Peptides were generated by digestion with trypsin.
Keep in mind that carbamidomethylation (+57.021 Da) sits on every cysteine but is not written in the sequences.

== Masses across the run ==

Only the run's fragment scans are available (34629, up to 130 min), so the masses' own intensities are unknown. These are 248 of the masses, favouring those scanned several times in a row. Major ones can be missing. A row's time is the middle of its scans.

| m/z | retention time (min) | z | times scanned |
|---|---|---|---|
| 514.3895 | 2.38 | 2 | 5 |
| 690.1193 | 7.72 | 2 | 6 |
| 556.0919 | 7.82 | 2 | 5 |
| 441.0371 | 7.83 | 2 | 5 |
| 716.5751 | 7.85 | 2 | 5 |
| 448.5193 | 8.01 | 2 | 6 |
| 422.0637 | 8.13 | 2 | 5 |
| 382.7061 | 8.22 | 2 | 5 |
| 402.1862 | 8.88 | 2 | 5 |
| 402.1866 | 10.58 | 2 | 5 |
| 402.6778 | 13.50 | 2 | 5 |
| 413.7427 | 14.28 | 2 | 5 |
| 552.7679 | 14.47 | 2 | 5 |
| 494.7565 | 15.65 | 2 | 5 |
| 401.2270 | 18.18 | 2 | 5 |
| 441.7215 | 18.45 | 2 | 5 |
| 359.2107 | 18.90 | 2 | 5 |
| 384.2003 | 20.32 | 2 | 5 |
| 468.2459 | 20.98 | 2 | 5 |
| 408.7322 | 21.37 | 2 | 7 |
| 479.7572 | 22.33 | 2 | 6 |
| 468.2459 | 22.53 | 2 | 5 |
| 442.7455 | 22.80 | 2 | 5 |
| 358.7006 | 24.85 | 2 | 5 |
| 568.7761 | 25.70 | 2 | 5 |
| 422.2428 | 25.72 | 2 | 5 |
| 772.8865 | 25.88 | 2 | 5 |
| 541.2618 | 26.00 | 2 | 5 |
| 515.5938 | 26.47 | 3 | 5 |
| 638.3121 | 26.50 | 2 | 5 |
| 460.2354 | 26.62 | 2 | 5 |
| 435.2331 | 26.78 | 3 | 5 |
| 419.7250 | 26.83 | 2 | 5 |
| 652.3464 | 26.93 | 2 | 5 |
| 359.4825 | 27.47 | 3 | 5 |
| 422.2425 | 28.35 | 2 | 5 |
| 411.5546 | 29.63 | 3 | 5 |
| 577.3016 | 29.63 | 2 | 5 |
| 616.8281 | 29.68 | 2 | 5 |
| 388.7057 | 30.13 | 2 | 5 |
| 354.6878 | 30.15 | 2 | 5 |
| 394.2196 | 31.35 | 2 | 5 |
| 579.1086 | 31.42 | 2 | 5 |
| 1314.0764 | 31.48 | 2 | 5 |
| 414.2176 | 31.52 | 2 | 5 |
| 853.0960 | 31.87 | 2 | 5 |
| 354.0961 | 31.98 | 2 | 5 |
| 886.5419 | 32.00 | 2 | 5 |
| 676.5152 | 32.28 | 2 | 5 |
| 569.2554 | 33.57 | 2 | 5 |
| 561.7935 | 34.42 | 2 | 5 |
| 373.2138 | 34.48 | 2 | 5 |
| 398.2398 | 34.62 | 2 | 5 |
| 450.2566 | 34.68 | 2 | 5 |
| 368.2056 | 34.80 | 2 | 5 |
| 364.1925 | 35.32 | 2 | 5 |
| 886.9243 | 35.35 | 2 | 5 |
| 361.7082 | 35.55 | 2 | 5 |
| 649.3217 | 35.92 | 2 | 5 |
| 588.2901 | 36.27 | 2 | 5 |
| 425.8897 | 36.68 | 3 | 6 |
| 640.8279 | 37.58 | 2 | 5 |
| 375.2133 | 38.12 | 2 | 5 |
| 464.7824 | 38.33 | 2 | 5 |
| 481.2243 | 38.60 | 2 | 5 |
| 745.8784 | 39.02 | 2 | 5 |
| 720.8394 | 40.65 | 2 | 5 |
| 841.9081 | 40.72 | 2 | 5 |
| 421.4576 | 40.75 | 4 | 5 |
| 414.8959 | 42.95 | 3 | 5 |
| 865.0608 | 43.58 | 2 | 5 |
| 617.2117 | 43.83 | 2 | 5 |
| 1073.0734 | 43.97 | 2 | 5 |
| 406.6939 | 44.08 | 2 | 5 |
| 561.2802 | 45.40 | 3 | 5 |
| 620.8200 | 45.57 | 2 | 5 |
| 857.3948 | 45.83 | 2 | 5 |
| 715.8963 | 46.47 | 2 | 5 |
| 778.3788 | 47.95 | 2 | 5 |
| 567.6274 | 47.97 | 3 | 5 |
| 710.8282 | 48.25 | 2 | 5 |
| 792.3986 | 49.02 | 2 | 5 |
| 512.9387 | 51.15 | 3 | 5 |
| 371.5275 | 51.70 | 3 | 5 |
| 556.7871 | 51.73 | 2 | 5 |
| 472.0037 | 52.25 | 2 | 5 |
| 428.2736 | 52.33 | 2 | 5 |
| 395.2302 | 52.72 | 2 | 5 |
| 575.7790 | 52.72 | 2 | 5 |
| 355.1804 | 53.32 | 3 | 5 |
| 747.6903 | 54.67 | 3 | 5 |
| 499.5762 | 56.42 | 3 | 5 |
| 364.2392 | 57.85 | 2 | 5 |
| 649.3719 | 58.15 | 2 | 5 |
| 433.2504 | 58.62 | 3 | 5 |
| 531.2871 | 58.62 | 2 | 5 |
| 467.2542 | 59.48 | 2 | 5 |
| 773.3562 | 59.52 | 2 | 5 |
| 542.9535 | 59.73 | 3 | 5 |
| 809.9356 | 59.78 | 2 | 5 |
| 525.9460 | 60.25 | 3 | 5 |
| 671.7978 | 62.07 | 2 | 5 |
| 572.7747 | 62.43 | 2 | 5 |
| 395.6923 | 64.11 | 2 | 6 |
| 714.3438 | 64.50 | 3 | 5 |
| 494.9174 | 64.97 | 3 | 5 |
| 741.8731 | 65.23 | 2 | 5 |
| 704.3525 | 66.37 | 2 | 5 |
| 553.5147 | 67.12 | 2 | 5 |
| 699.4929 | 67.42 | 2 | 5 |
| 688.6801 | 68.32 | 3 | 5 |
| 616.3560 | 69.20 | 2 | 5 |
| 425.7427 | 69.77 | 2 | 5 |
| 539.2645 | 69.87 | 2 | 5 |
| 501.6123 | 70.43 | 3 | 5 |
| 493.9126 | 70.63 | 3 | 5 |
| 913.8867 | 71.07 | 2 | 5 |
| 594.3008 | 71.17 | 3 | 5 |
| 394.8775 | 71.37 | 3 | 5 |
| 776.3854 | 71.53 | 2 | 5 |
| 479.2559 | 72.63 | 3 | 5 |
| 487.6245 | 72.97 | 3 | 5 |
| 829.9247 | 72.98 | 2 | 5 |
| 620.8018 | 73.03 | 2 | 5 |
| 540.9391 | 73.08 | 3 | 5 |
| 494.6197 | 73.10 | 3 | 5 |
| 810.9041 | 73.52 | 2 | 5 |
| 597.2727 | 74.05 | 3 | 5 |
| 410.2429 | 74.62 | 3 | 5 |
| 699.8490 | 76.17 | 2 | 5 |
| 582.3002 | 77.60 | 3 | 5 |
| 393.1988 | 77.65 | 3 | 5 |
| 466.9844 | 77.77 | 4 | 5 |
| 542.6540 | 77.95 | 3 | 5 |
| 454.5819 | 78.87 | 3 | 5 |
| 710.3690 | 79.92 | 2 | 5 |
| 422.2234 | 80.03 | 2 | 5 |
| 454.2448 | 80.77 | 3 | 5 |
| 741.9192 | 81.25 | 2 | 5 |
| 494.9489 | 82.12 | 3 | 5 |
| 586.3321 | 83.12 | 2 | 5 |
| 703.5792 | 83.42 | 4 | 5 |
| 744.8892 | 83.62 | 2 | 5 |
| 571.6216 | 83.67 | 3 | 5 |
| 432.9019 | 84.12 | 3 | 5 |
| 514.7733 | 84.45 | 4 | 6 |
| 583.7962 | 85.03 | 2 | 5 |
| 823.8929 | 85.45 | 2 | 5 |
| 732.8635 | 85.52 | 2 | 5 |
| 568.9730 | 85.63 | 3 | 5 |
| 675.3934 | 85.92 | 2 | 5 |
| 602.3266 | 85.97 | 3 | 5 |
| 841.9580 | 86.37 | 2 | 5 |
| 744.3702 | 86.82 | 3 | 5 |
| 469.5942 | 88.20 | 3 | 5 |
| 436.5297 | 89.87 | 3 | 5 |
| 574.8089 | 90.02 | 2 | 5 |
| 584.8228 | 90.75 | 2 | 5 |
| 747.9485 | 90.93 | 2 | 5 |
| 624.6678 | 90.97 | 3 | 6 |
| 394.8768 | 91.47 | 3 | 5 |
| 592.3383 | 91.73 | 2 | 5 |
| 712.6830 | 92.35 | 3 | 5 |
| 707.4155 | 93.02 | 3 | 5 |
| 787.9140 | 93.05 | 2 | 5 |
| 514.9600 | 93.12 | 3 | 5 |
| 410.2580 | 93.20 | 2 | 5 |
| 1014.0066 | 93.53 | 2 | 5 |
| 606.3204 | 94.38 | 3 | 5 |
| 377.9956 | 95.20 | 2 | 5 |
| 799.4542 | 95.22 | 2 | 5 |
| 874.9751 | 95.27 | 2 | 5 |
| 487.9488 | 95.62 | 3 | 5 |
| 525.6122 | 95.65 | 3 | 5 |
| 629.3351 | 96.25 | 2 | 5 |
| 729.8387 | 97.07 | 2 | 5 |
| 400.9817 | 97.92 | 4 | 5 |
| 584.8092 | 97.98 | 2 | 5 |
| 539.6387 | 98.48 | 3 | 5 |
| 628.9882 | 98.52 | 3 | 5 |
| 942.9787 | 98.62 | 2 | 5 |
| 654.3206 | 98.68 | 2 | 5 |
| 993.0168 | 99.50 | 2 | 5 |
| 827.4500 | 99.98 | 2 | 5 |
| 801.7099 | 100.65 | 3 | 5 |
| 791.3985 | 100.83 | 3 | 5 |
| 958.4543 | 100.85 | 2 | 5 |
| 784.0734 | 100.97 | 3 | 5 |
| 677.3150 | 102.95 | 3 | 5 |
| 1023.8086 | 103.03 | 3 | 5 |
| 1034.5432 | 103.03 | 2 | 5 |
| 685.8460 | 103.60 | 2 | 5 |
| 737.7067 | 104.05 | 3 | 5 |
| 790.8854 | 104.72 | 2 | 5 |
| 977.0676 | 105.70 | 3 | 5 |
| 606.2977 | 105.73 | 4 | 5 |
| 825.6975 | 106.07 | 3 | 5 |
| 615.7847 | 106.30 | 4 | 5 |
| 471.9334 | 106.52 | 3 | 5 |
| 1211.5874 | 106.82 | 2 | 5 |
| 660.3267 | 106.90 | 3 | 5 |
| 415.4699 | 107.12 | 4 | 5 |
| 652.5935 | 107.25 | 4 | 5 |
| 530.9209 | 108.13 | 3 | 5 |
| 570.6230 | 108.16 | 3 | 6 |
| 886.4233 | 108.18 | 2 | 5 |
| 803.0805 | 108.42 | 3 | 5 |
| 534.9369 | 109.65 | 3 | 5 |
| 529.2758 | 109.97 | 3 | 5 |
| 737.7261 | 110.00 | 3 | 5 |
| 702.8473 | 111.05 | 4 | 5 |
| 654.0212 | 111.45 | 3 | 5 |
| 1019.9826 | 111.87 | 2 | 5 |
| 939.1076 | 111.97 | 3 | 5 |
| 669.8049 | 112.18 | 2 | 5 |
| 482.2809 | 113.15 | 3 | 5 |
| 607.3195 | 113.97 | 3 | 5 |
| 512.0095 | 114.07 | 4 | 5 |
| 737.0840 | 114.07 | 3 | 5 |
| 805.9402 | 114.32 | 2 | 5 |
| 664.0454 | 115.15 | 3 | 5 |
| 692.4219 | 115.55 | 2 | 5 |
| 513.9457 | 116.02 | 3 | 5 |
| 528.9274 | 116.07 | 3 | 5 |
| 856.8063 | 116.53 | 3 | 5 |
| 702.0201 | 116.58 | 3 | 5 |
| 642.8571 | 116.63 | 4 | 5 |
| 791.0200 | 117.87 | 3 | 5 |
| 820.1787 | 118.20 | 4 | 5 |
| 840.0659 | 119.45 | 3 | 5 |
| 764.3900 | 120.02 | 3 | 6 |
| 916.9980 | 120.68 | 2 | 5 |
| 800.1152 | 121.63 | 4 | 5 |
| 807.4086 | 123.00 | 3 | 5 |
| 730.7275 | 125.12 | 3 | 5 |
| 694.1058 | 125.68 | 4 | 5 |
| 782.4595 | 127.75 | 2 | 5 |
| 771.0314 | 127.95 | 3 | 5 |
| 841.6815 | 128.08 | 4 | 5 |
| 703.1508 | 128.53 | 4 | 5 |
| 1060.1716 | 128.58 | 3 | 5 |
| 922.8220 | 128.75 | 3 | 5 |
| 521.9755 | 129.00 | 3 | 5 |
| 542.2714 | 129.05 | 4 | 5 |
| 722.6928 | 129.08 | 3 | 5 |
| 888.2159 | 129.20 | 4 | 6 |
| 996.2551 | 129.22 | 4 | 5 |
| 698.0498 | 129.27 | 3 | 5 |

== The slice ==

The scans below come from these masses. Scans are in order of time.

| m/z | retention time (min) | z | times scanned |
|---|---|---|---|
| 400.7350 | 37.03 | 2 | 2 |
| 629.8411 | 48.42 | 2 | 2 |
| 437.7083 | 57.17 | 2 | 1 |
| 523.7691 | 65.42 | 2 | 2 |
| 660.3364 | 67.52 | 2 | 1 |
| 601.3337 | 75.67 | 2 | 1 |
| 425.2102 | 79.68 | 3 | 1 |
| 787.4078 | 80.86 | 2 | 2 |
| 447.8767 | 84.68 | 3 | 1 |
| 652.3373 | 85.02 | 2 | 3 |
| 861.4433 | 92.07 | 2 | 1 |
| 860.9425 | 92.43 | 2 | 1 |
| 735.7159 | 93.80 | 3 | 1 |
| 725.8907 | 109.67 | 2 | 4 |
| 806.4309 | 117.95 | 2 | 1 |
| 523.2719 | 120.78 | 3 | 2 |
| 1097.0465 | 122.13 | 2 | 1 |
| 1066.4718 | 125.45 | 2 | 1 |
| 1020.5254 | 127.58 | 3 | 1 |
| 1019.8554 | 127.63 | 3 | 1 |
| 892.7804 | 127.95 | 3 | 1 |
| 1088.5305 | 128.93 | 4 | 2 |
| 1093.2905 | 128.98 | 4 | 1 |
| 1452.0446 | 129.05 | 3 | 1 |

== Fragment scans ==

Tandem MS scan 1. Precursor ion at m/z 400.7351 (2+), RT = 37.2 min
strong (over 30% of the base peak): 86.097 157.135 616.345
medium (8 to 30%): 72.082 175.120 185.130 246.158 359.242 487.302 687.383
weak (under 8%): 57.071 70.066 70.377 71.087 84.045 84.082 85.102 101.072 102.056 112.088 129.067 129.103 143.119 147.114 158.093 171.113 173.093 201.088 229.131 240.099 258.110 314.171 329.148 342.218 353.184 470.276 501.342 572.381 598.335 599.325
Peak annotations: 175.120 = y1, 246.158 = y2, 359.242 = y3, 487.302 = y4, 616.345 = y5, 687.383 = y6, 185.130 = b2, 314.171 = b3, 158.093 = y1-NH3, 229.131 = y2-NH3, 342.218 = y3-NH3, 470.276 = y4-NH3, 598.335 = y5-H2O, 599.325 = y5-NH3, 157.135 = a2, 173.093 = AE-CO internal, 201.088 = AE internal, 240.099 = EQ-H2O internal, 258.110 = EQ internal, 329.148 = AEQ internal, 84.045 = imm E-H2O, 86.097 = imm L/I, 101.072 = imm Q, 102.056 = imm E, 112.088 = imm R-NH3
Sequences that fit:
1. LAEQLAR (confidence 95%)

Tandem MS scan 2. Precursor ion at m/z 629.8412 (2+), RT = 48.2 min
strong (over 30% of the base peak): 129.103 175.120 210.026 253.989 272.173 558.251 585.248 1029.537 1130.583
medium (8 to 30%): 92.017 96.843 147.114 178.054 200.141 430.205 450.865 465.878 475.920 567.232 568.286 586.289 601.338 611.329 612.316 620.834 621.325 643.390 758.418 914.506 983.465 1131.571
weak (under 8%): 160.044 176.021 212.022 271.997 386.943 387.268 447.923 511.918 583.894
Peak annotations: 175.120 = y1, 643.390 = y5, 758.418 = y6, 914.506 = y8, 1029.537 = y9, 1130.583 = y10, 620.834 = p-H2O++, 621.325 = p-NH3++
Sequences that fit:
1. KTDGVDQQLVR (confidence 99%)

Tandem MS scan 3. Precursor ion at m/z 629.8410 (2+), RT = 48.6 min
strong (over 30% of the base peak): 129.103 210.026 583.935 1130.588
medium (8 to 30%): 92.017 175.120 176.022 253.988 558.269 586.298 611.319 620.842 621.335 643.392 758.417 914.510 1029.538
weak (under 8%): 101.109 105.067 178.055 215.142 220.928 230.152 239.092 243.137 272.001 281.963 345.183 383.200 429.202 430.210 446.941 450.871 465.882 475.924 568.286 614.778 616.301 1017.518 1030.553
Same precursor as scan 2 and at about the same time. The peaks in common include that scan's y1, y5, y6, y8, y9 and y10.
Peak annotations: 175.120 = y1, 643.392 = y5, 758.417 = y6, 914.510 = y8, 1029.538 = y9, 1130.588 = y10, 230.152 = b2, 345.183 = b3, 616.301 = b6, 101.109 = a1, 620.842 = p-H2O++, 621.335 = p-NH3++
Sequences that fit:
1. KTDGVDQQLVR (confidence 99%)

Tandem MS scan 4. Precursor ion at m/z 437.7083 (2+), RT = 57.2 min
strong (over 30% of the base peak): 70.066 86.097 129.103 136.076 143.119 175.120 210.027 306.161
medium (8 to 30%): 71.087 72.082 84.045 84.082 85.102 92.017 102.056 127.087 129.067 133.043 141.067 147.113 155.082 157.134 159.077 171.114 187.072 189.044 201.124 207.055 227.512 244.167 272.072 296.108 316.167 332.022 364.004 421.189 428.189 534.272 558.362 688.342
Peak annotations: 175.120 = y1, 306.161 = y2, 421.189 = y3, 534.272 = y4, 316.167 = y5++, 688.342 = y6, 187.072 = b2, 159.077 = a2, 70.066 = imm P, 86.097 = imm L/I
Sequences that fit:
1. ADGPLDMR (confidence 99%)

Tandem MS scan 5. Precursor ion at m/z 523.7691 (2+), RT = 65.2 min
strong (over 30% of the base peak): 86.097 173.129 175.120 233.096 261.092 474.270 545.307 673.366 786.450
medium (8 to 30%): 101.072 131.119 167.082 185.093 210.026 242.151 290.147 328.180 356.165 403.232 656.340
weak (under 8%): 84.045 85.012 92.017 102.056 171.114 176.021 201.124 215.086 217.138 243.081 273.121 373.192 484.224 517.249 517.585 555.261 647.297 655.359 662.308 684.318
Peak annotations: 175.120 = y1, 290.147 = y2, 403.232 = y3, 474.270 = y4, 545.307 = y5, 673.366 = y6, 786.450 = y7, 261.092 = b2, 273.121 = y2-NH3, 655.359 = y6-H2O, 656.340 = y6-NH3, 328.180 = y6-H2O++, 243.081 = b2-H2O, 356.165 = b3-H2O, 484.224 = b4-H2O, 555.261 = b5-H2O, 102.056 = a1, 233.096 = a2, 242.151 = LQ internal, 373.192 = MLQ internal, 84.045 = imm E-H2O, 86.097 = imm L/I, 101.072 = imm Q
Sequences that fit:
1. EMLQAAIDR (confidence 99%)

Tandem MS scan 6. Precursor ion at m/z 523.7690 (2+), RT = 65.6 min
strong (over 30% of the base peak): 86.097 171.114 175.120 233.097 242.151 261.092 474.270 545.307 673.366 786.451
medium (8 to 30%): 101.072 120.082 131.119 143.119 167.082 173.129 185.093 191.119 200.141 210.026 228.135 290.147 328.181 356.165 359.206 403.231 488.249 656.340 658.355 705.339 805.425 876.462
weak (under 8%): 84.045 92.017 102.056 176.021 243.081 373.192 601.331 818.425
The same precursor as scan 5 and at about the same time. Shared peaks include scan 5's b2, y1, y2, y3, y4, y5, y6 and y7.
Peak annotations: 175.120 = y1, 290.147 = y2, 403.231 = y3, 474.270 = y4, 545.307 = y5, 673.366 = y6, 786.451 = y7, 261.092 = b2, 656.340 = y6-NH3, 328.181 = y6-H2O++, 243.081 = b2-H2O, 356.165 = b3-H2O, 102.056 = a1, 233.097 = a2, 373.192 = MLQ internal, 84.045 = imm E-H2O, 86.097 = imm L/I, 101.072 = imm Q
Sequences that fit:
1. EMLQAAIDR (confidence 99%)
Another precursor seems to contribute: VAAFGIEPSR (2+, m/z 523.79): 171.114 = b2, 242.151 = b3, 359.206 = y3, 488.249 = y4, 601.331 = y5, 658.355 = y6, 805.425 = y7, 876.462 = y8

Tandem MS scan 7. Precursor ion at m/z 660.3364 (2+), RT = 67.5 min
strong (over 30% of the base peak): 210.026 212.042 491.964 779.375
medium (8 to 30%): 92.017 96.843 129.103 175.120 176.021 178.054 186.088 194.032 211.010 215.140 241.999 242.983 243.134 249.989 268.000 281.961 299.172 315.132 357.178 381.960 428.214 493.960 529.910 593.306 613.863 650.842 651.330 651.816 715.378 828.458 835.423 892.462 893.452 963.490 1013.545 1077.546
Peak annotations: 175.120 = y1, 593.306 = y5, 779.375 = y7, 892.462 = y8, 963.490 = y9, 1077.546 = y10, 243.134 = b2, 357.178 = b3, 428.214 = b4, 715.378 = y7-CH4SO, 828.458 = y8-CH4SO, 1013.545 = y10-CH4SO, 215.140 = a2, 651.330 = p-H2O++, 651.816 = p-NH3++, 299.172 = NAL internal, 315.132 = ENA internal
Sequences that fit:
1. IENALGEAM(ox)LSR (confidence 99%)

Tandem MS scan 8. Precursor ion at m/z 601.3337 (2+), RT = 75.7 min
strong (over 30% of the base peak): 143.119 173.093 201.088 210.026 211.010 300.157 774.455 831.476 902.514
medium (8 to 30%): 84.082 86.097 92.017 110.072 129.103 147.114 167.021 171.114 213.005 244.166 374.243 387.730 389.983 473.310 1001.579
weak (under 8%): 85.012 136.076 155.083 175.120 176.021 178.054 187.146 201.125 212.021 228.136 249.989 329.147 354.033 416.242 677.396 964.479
Peak annotations: 147.114 = y1, 374.243 = y3, 473.310 = y4, 677.396 = y6, 774.455 = y7, 387.730 = y7++, 831.476 = y8, 416.242 = y8++, 902.514 = y9, 1001.579 = y10, 201.088 = b2, 300.157 = b3, 129.103 = y1-H2O, 173.093 = a2, 143.119 = VA-CO internal, 155.083 = GP internal, 171.114 = VA internal, 228.136 = NL internal, 84.082 = imm K-NH3, 86.097 = imm L/I
Sequences that fit:
1. AEVAGPGFVNLK (confidence 99%)

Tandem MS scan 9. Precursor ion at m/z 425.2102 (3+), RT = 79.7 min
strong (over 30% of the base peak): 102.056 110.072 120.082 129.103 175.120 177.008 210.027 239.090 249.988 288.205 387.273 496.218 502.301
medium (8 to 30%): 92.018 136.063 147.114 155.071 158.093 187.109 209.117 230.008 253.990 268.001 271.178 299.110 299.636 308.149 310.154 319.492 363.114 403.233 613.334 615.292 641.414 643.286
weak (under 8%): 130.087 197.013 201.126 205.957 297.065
Peak annotations: 175.120 = y1, 288.205 = y2, 387.273 = y3, 502.301 = y4, 310.154 = b3, 496.218 = b5, 643.286 = b6, 158.093 = y1-NH3, 271.178 = y2-NH3, 613.334 = y5-H2O, 615.292 = a6, 102.056 = imm E, 110.072 = imm H, 120.082 = imm F
Sequences that fit:
1. ATHADFEDVLR (confidence 99%)

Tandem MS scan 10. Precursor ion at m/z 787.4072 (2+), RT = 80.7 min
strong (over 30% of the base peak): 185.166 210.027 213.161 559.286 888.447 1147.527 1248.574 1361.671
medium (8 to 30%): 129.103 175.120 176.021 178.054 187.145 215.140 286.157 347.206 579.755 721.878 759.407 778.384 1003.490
Peak annotations: 175.120 = y1, 347.206 = y3, 559.286 = y5, 759.407 = y7, 888.447 = y8, 1147.527 = y11, 1248.574 = y12, 1361.671 = y13, 213.161 = b2, 185.166 = a2, 187.145 = LT-CO internal, 215.140 = LT internal
Sequences that fit:
1. IVLTGSDESLPDATR (confidence 99%)

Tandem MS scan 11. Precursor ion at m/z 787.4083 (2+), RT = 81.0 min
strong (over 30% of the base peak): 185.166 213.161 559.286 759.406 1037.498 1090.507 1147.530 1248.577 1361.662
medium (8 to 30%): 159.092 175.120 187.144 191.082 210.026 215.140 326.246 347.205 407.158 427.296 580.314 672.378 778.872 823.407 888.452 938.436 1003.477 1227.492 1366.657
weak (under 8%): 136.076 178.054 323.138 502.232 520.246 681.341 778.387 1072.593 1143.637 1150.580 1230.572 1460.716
The same precursor as scan 10 and at about the same time. The peaks in common include scan 10's y1, y3, y5, y7, y8, y11, y12 and y13.
Peak annotations: 175.120 = y1, 347.205 = y3, 559.286 = y5, 672.378 = y6, 759.406 = y7, 888.452 = y8, 1003.477 = y9, 1090.507 = y10, 1147.530 = y11, 1248.577 = y12, 1361.662 = y13, 681.341 = y13++, 213.161 = b2, 326.246 = b3, 427.296 = b4, 1230.572 = y12-H2O, 185.166 = a2, 187.144 = LT-CO internal, 215.140 = LT internal
Sequences that fit:
1. IVLTGSDESLPDATR (confidence 99%)

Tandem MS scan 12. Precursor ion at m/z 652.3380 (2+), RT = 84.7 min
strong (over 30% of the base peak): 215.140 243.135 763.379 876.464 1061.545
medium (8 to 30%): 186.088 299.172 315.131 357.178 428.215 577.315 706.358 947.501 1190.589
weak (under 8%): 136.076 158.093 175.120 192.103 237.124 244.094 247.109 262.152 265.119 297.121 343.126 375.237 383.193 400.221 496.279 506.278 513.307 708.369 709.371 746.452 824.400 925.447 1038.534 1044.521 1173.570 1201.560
Relative to scan 7, this peptide measures about 16.00 Da lighter. Shared peaks include that scan's b2, b3, b4 and y1. Moved by the same mass: scan 7's y5 to 577.315, y7 to 763.379, y8 to 876.464, y9 to 947.501, y10 to 1061.545.
Peak annotations: 175.120 = y1, 262.152 = y2, 375.237 = y3, 506.278 = y4, 577.315 = y5, 706.358 = y6, 763.379 = y7, 876.464 = y8, 947.501 = y9, 1061.545 = y10, 1190.589 = y11, 243.135 = b2, 357.178 = b3, 428.215 = b4, 158.093 = y1-NH3, 1044.521 = y10-NH3, 1173.570 = y11-NH3, 215.140 = a2, 400.221 = a4, 186.088 = NA internal, 244.094 = EN internal, 297.121 = ENA-H2O internal, 299.172 = NAL internal, 315.131 = ENA internal
Sequences that fit:
1. IENALGEAMLSR (confidence 99%)

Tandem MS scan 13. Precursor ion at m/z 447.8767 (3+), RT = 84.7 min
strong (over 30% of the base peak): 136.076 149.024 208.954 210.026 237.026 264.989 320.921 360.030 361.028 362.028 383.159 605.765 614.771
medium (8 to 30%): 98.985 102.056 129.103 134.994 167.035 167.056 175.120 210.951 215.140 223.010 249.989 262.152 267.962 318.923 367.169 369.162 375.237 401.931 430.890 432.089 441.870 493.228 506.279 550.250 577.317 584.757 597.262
Compared with scan 12, the neutral mass is about 37.95 Da heavier. Recurring here: that scan's y1, y2, y3, y4 and y5.
Peak annotations: 175.120 = y1, 262.152 = y2, 375.237 = y3, 506.279 = y4, 577.317 = y5, 493.228 = y9++, 550.250 = y10++, 367.169 = y10+++, 614.771 = y11++, 605.765 = y11-H2O++, 215.140 = a2, 441.870 = p-H2O+++, 102.056 = imm E
Sequences that fit:
1. IENALGEAMLSR + a calcium ion in place of two protons (+37.947 Da) (site open) (confidence 90%)

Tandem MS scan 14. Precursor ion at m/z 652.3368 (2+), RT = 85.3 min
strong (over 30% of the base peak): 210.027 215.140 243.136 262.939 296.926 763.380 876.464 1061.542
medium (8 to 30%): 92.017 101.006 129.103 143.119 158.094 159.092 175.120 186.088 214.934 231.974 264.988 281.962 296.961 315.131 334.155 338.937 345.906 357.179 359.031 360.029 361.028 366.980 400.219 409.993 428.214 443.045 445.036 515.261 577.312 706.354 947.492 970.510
Same precursor as scan 12. Recurring here: that scan's b4, y1, y5, y6, y7, y8, y9 and y10.
Peak annotations: 175.120 = y1, 577.312 = y5, 706.354 = y6, 763.380 = y7, 876.464 = y8, 947.492 = y9, 1061.542 = y10, 243.136 = b2, 357.179 = b3, 428.214 = b4, 158.094 = y1-NH3, 215.140 = a2, 400.219 = a4, 186.088 = NA internal, 315.131 = ENA internal
Sequences that fit:
1. IENALGEAMLSR (confidence 99%)

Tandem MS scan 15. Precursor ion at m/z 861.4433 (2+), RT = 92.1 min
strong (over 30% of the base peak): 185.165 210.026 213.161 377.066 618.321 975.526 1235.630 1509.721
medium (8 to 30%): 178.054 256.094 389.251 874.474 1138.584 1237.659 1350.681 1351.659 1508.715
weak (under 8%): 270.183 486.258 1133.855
Peak annotations: 389.251 = y3, 874.474 = y7, 975.526 = y8, 1138.584 = y9, 1235.630 = y10, 618.321 = y10++, 1350.681 = y11, 1508.715 = y13, 213.161 = b2, 270.183 = b3, 486.258 = b5, 185.165 = a2, 1509.721 = y13 iso1
Sequences that fit:
1. VLGTDPYTNEEITLR selected as M+1 (confidence 99%)

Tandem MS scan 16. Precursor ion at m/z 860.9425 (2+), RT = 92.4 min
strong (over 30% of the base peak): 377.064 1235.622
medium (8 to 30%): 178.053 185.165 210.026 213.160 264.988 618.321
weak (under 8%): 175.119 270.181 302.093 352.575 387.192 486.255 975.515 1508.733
Peak annotations: 175.119 = y1, 975.515 = y8, 1235.622 = y10, 618.321 = y10++, 1508.733 = y13, 213.160 = b2, 270.181 = b3, 486.255 = b5, 185.165 = a2
Sequences that fit:
1. VLGTDPYTNEEITLR (confidence 90%)

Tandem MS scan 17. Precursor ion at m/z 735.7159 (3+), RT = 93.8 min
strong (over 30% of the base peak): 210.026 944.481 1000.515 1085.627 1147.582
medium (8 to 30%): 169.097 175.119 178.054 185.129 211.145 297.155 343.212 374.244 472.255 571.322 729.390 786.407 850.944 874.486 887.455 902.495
Peak annotations: 175.119 = y1, 343.212 = y3, 472.255 = y4, 571.322 = y5, 729.390 = y7, 786.407 = y8, 887.455 = y9, 944.481 = y10, 1000.515 = b10, 1147.582 = b11, 850.944 = y16-NH3++, 297.155 = b4-H2O, 169.097 = AP internal
Sequences that fit:
1. AGSVTADRLEFIGTGGTVEAPR selected as M+1 (confidence 90%)

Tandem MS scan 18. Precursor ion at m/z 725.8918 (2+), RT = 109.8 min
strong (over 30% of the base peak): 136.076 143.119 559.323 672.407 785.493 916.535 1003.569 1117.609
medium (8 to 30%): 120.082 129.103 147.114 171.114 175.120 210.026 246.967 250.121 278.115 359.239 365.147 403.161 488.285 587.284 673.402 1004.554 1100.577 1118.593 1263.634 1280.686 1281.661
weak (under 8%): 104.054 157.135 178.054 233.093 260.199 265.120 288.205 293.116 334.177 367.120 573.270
Peak annotations: 175.120 = y1, 288.205 = y2, 359.239 = y3, 488.285 = y4, 559.323 = y5, 672.407 = y6, 785.493 = y7, 916.535 = y8, 1003.569 = y9, 1117.609 = y10, 1280.686 = y11, 171.114 = b2, 334.177 = b3, 1100.577 = y10-NH3, 143.119 = a2, 250.121 = YN-CO internal, 278.115 = YN internal, 365.147 = YNS internal, 104.054 = imm M, 136.076 = imm Y
Sequences that fit:
1. GIYNSMLIAEAIR (confidence 99%)

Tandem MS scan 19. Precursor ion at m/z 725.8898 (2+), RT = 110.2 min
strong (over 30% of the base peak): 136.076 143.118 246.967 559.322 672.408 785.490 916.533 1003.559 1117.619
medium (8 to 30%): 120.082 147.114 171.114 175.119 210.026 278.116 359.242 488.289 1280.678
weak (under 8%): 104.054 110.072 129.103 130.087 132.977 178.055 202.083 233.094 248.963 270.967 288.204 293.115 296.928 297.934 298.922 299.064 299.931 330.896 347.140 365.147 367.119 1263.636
The same precursor as scan 18 and at about the same time. Recurring here: that scan's y4, y5, y6, y7, y8, y9, y10 and y11.
Peak annotations: 175.119 = y1, 288.204 = y2, 359.242 = y3, 488.289 = y4, 559.322 = y5, 672.408 = y6, 785.490 = y7, 916.533 = y8, 1003.559 = y9, 1117.619 = y10, 1280.678 = y11, 171.114 = b2, 1263.636 = y11-NH3, 143.118 = a2, 202.083 = NS internal, 278.116 = YN internal, 347.140 = YNS-H2O internal, 365.147 = YNS internal, 104.054 = imm M, 136.076 = imm Y
Sequences that fit:
1. GIYNSMLIAEAIR (confidence 99%)

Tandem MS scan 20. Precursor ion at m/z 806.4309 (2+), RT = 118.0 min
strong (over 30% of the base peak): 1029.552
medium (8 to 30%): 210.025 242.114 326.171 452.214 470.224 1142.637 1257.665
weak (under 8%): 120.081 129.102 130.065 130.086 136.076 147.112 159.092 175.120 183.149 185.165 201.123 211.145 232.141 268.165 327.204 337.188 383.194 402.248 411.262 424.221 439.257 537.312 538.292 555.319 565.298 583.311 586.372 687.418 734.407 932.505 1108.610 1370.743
Peak annotations: 175.120 = y1, 232.141 = y2, 402.248 = y4, 586.372 = y6, 687.418 = y7, 932.505 = y9, 1029.552 = y10, 1142.637 = y11, 1257.665 = y12, 1370.743 = y13, 734.407 = y14++, 242.114 = b3, 470.224 = b5, 583.311 = b6, 337.188 = b4-H2O, 452.214 = b5-H2O, 565.298 = b6-H2O, 555.319 = a6, 183.149 = PL-CO internal, 211.145 = PL internal, 268.165 = GPL internal, 326.171 = PLD internal, 383.194 = GPLD internal, 439.257 = PLDL internal
Sequences that fit:
1. SGPLDLPNMTALGLGR (confidence 99%)

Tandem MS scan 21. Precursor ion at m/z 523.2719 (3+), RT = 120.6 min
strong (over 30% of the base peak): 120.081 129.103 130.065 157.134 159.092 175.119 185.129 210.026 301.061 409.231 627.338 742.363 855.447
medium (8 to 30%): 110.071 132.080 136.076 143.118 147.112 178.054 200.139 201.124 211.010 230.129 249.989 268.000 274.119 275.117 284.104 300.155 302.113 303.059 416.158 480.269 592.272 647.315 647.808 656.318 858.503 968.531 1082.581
Peak annotations: 175.119 = y1, 409.231 = y3, 480.269 = y4, 627.338 = y5, 742.363 = y6, 855.447 = y7, 968.531 = y8, 1082.581 = y9, 185.129 = b2, 300.155 = b3, 157.134 = a2, 274.119 = DW-CO internal, 302.113 = DW internal, 416.158 = DWN internal, 110.071 = imm H, 120.081 = imm F, 159.092 = imm W
Sequences that fit:
1. ALDWNLLDFAPHR (confidence 99%)

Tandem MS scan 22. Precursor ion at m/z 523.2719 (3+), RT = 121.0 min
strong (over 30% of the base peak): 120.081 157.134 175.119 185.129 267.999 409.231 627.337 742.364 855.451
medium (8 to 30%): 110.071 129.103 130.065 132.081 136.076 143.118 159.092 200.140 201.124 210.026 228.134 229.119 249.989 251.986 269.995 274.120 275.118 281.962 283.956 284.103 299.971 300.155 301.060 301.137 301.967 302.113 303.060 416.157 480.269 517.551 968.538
Same precursor as scan 21 and at about the same time. The peaks in common include scan 21's b3, y1, y3, y4, y5, y6, y7 and y8.
Peak annotations: 175.119 = y1, 409.231 = y3, 480.269 = y4, 627.337 = y5, 742.364 = y6, 855.451 = y7, 968.538 = y8, 185.129 = b2, 300.155 = b3, 157.134 = a2, 200.140 = NL-CO internal, 201.124 = LD-CO internal, 228.134 = NL internal, 229.119 = LD internal, 274.120 = DW-CO internal, 302.113 = DW internal, 416.157 = DWN internal, 110.071 = imm H, 120.081 = imm F, 159.092 = imm W
Sequences that fit:
1. ALDWNLLDFAPHR (confidence 99%)

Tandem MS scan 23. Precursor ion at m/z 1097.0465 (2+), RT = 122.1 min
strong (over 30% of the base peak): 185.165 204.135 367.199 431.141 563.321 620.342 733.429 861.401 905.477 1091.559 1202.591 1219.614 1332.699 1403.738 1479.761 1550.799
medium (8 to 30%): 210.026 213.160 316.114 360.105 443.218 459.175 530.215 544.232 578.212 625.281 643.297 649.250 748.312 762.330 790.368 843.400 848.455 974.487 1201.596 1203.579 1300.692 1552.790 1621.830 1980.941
Peak annotations: 204.135 = y2, 367.199 = y3, 563.321 = y5, 620.342 = y6, 733.429 = y7, 848.455 = y8, 905.477 = y9, 1091.559 = y10, 1219.614 = y11, 1332.699 = y12, 1403.738 = y13, 1550.799 = y14, 1621.830 = y15, 1980.941 = y18, 213.160 = b2, 443.218 = b4, 643.297 = b6, 790.368 = b7, 861.401 = b8, 974.487 = b9, 1201.596 = y11-H2O, 1202.591 = y11-NH3, 625.281 = b6-H2O, 185.165 = a2, 316.114 = DEA internal, 360.105 = DDE internal, 431.141 = DDEA internal, 459.175 = VDDE internal
Sequences that fit:
1. IVDDEAFALQWGDLGPVYGK (confidence 99%)

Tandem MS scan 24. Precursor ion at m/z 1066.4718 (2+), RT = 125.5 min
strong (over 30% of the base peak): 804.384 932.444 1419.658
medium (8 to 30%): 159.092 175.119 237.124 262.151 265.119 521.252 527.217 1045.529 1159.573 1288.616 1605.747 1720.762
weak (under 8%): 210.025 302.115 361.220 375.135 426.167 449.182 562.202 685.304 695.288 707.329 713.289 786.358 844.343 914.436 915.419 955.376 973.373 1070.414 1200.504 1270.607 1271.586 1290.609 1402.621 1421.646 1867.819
Peak annotations: 175.119 = y1, 262.151 = y2, 361.220 = y3, 521.252 = y4, 707.329 = y5, 804.384 = y6, 932.444 = y7, 1045.529 = y8, 1159.573 = y9, 1288.616 = y10, 1419.658 = y11, 1605.747 = y12, 1720.762 = y13, 1867.819 = y14, 265.119 = b2, 527.217 = b4, 713.289 = b5, 844.343 = b6, 973.373 = b7, 1200.504 = b9, 914.436 = y7-H2O, 915.419 = y7-NH3, 1270.607 = y10-H2O, 1271.586 = y10-NH3, 1402.621 = y11-NH3, 695.288 = b5-H2O, 955.376 = b7-H2O, 237.124 = a2, 685.304 = a5, 302.115 = DW internal, 375.135 = MEN internal, 426.167 = YFD internal, 449.182 = FDW internal, 562.202 = DWME internal, 159.092 = imm W
Sequences that fit:
1. TYFDWMENIQPWCVSR (confidence 99%)

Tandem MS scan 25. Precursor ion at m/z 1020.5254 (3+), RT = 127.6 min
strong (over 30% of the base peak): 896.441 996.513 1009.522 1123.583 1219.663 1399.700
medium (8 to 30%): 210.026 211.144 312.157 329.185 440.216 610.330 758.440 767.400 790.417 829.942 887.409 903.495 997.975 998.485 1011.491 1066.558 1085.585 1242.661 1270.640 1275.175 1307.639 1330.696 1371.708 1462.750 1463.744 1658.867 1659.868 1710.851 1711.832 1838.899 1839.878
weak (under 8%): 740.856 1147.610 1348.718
Peak annotations: 767.400 = y7, 896.441 = y8, 1009.522 = y9, 1219.663 = y11, 610.330 = y11++, 1462.750 = y13, 1658.867 = y15, 829.942 = y15++, 996.513 = y18++, 790.417 = b6, 903.495 = b7, 1066.558 = b8, 1123.583 = b9, 1270.640 = b10, 1399.700 = b11, 1710.851 = b14, 1838.899 = b15, 440.216 = y8-NH3++, 1330.696 = y12-NH3, 1463.744 = y25-H2O++, 1242.661 = a10, 1371.708 = a11, 211.144 = PL internal, 312.157 = PVD internal, 1659.868 = y15 iso1
Sequences that fit:
1. IREVYELYGFEPVDQPLIEYTDALGK selected as M+2 (confidence 90%)

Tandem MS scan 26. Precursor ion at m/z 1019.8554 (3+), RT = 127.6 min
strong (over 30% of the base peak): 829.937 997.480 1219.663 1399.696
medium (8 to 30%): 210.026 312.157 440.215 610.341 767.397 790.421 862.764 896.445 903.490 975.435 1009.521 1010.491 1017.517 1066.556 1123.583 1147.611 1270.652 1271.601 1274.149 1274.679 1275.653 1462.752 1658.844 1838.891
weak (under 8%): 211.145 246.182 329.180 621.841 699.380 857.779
Peak annotations: 767.397 = y7, 896.445 = y8, 1009.521 = y9, 1219.663 = y11, 610.341 = y11++, 1462.752 = y13, 1658.844 = y15, 829.937 = y15++, 790.421 = b6, 903.490 = b7, 1066.556 = b8, 1123.583 = b9, 1270.652 = b10, 1399.696 = b11, 1838.891 = b15, 440.215 = y8-NH3++, 1271.601 = y22-H2O++, 211.145 = PL internal, 312.157 = PVD internal
Sequences that fit:
1. IREVYELYGFEPVDQPLIEYTDALGK (confidence 90%)

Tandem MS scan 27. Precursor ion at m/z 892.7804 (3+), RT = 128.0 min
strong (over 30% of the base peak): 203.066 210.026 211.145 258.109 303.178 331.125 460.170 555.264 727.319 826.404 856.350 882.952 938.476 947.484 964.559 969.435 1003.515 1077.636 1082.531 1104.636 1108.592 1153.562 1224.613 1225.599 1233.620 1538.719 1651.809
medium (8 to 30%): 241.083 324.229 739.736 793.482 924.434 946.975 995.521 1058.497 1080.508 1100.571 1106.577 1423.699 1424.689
Peak annotations: 303.178 = y3, 555.264 = y5, 727.319 = y7, 856.350 = y8, 969.435 = y9, 1082.531 = y10, 1153.562 = y11, 1224.613 = y12, 1423.699 = y14, 1538.719 = y15, 1651.809 = y16, 826.404 = y16++, 882.952 = y17++, 946.975 = y18++, 1003.515 = y19++, 1108.592 = y21++, 203.066 = b2, 331.125 = b3, 460.170 = b4, 938.476 = y18-NH3++, 211.145 = PL internal, 258.109 = QE internal, 324.229 = PLI internal, 947.484 = y18++ iso1
Sequences that fit:
1. SDQEPLIQLLDAQAALLEGDHDGAR selected as M+1 (confidence 99%)

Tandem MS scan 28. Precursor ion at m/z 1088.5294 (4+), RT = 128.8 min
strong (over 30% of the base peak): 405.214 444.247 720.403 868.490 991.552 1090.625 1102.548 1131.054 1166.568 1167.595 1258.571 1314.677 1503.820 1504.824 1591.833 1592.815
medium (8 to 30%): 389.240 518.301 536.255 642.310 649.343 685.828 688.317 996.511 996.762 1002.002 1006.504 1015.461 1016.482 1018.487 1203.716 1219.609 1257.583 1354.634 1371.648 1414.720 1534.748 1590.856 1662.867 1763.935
Peak annotations: 444.247 = y4, 868.490 = y8, 1167.595 = y11, 1314.677 = y12, 1018.487 = y19++, 1102.548 = y21++, 1131.054 = y22++, 1166.568 = y23++, 405.214 = b3, 518.301 = b4, 649.343 = b5, 1219.609 = b11, 1371.648 = y26-NH3++, 688.317 = PEFWQ internal
Sequences that fit:
1. YQLIMPDSIASPEFWQIAGPAGEGTMFVFPSDPQAKPEAK (confidence 90%)

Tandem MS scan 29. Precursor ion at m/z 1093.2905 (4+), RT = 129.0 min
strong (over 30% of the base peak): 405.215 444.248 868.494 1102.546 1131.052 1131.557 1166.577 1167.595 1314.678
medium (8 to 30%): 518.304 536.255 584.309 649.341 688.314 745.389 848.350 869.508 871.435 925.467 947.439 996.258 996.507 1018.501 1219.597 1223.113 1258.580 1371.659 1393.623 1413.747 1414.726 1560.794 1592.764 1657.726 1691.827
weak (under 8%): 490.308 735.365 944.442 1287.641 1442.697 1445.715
Peak annotations: 444.248 = y4, 868.494 = y8, 1167.595 = y11, 584.309 = y11++, 1314.678 = y12, 1413.747 = y13, 1560.794 = y14, 1691.827 = y15, 925.467 = y17++, 1018.501 = y19++, 1102.546 = y21++, 735.365 = y21+++, 1131.052 = y22++, 1166.577 = y23++, 1223.113 = y24++, 405.215 = b3, 518.304 = b4, 649.341 = b5, 1219.597 = b11, 1445.715 = b13, 1592.764 = b14, 490.308 = a4, 1131.557 = y22++ iso1
Sequences that fit:
1. YQLIMPDSIASPEFW(ox)QIAGPAGEGTMFVFPSDPQAKPEAK selected as M+3 (confidence 45%)
2. YQLIMPDSIASP(ox)EFWQIAGPAGEGTMFVFPSDPQAKPEAK selected as M+3 (confidence 15%)
3. YQLIM(ox)PDSIASPEFWQIAGPAGEGTMFVFPSDPQAKPEAK selected as M+3 (confidence 15%)
4. YQLIMP(ox)DSIASPEFWQIAGPAGEGTMFVFPSDPQAKPEAK selected as M+3 (confidence 10%)
Localization is not certain.

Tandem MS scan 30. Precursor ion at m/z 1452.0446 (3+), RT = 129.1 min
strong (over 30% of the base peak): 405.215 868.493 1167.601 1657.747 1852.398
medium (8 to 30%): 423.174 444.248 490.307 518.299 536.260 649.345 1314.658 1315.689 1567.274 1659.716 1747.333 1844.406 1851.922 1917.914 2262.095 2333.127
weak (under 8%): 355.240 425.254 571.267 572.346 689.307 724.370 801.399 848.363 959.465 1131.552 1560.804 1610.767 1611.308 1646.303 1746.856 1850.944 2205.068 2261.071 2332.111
Peak annotations: 444.248 = y4, 572.346 = y5, 868.493 = y8, 1167.601 = y11, 1314.658 = y12, 1560.804 = y14, 2261.071 = y22, 2332.111 = y23, 1567.274 = y29++, 1610.767 = y30++, 1646.303 = y31++, 1852.398 = y35++, 1917.914 = y36++, 405.215 = b3, 518.299 = b4, 649.345 = b5, 490.307 = a4, 425.254 = PQAK internal, 2333.127 = y23 iso1
Sequences that fit:
1. YQLIMPDSIASPEFWQ(deam)IAGPAGEGTMFVFPSDPQAKPEAK selected as M+2 (confidence 90%)

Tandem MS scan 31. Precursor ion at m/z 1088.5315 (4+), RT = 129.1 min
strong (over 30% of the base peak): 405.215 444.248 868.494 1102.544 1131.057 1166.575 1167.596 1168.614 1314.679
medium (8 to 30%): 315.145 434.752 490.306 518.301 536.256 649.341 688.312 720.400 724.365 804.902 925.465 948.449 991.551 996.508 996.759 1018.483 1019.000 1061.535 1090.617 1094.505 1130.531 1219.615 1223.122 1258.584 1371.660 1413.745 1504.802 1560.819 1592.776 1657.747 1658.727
The same precursor as scan 28 and at about the same time. Recurring here: scan 28's b11, y4, y8, y11, y12, y21++, y22++ and y23++.
Peak annotations: 444.248 = y4, 868.494 = y8, 434.752 = y8++, 1167.596 = y11, 1314.679 = y12, 1413.745 = y13, 1560.819 = y14, 925.465 = y17++, 1102.544 = y21++, 1131.057 = y22++, 1166.575 = y23++, 1223.122 = y24++, 405.215 = b3, 518.301 = b4, 649.341 = b5, 948.449 = b8, 1061.535 = b9, 1219.615 = b11, 1592.776 = b14, 1371.660 = y26-NH3++, 490.306 = a4, 315.145 = WQ internal, 688.312 = PEFWQ internal
Sequences that fit:
1. YQLIMPDSIASPEFWQIAGPAGEGTMFVFPSDPQAKPEAK (confidence 90%)

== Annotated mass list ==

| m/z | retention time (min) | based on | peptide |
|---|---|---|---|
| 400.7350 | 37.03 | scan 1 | LAEQLAR |
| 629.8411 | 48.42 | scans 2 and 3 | KTDGVDQQLVR |
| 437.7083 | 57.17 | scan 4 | ADGPLDMR |
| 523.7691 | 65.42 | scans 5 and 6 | EMLQAAIDR |
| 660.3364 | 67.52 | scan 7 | IENALGEAM(ox)LSR |
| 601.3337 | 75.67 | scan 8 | AEVAGPGFVNLK |
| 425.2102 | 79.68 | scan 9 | ATHADFEDVLR |
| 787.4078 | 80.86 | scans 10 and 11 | IVLTGSDESLPDATR |
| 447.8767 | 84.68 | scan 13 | IENALGEAMLSR plus a calcium ion in place of two protons (+37.947 Da), site not determined |
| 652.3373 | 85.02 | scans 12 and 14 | IENALGEAMLSR |
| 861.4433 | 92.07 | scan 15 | VLGTDPYTNEEITLR selected as M+1 |
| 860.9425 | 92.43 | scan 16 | VLGTDPYTNEEITLR |
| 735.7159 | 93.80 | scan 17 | AGSVTADRLEFIGTGGTVEAPR selected as M+1 |
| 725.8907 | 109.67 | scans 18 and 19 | GIYNSMLIAEAIR |
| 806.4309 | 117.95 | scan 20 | SGPLDLPNMTALGLGR |
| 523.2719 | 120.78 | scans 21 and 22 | ALDWNLLDFAPHR |
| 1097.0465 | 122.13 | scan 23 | IVDDEAFALQWGDLGPVYGK |
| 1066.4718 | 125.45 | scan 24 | TYFDWMENIQPWCVSR |
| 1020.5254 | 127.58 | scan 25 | IREVYELYGFEPVDQPLIEYTDALGK selected as M+2 |
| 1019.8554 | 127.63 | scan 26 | IREVYELYGFEPVDQPLIEYTDALGK |
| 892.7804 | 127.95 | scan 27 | SDQEPLIQLLDAQAALLEGDHDGAR selected as M+1 |
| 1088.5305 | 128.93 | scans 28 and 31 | YQLIMPDSIASPEFWQIAGPAGEGTMFVFPSDPQAKPEAK |
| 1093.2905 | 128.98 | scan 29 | YQLIMPDSIASPEFW(ox)QIAGPAGEGTMFVFPSDPQAKPEAK selected as M+3 (site uncertain) |
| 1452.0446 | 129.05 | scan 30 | YQLIMPDSIASPEFWQ(deam)IAGPAGEGTMFVFPSDPQAKPEAK selected as M+2 |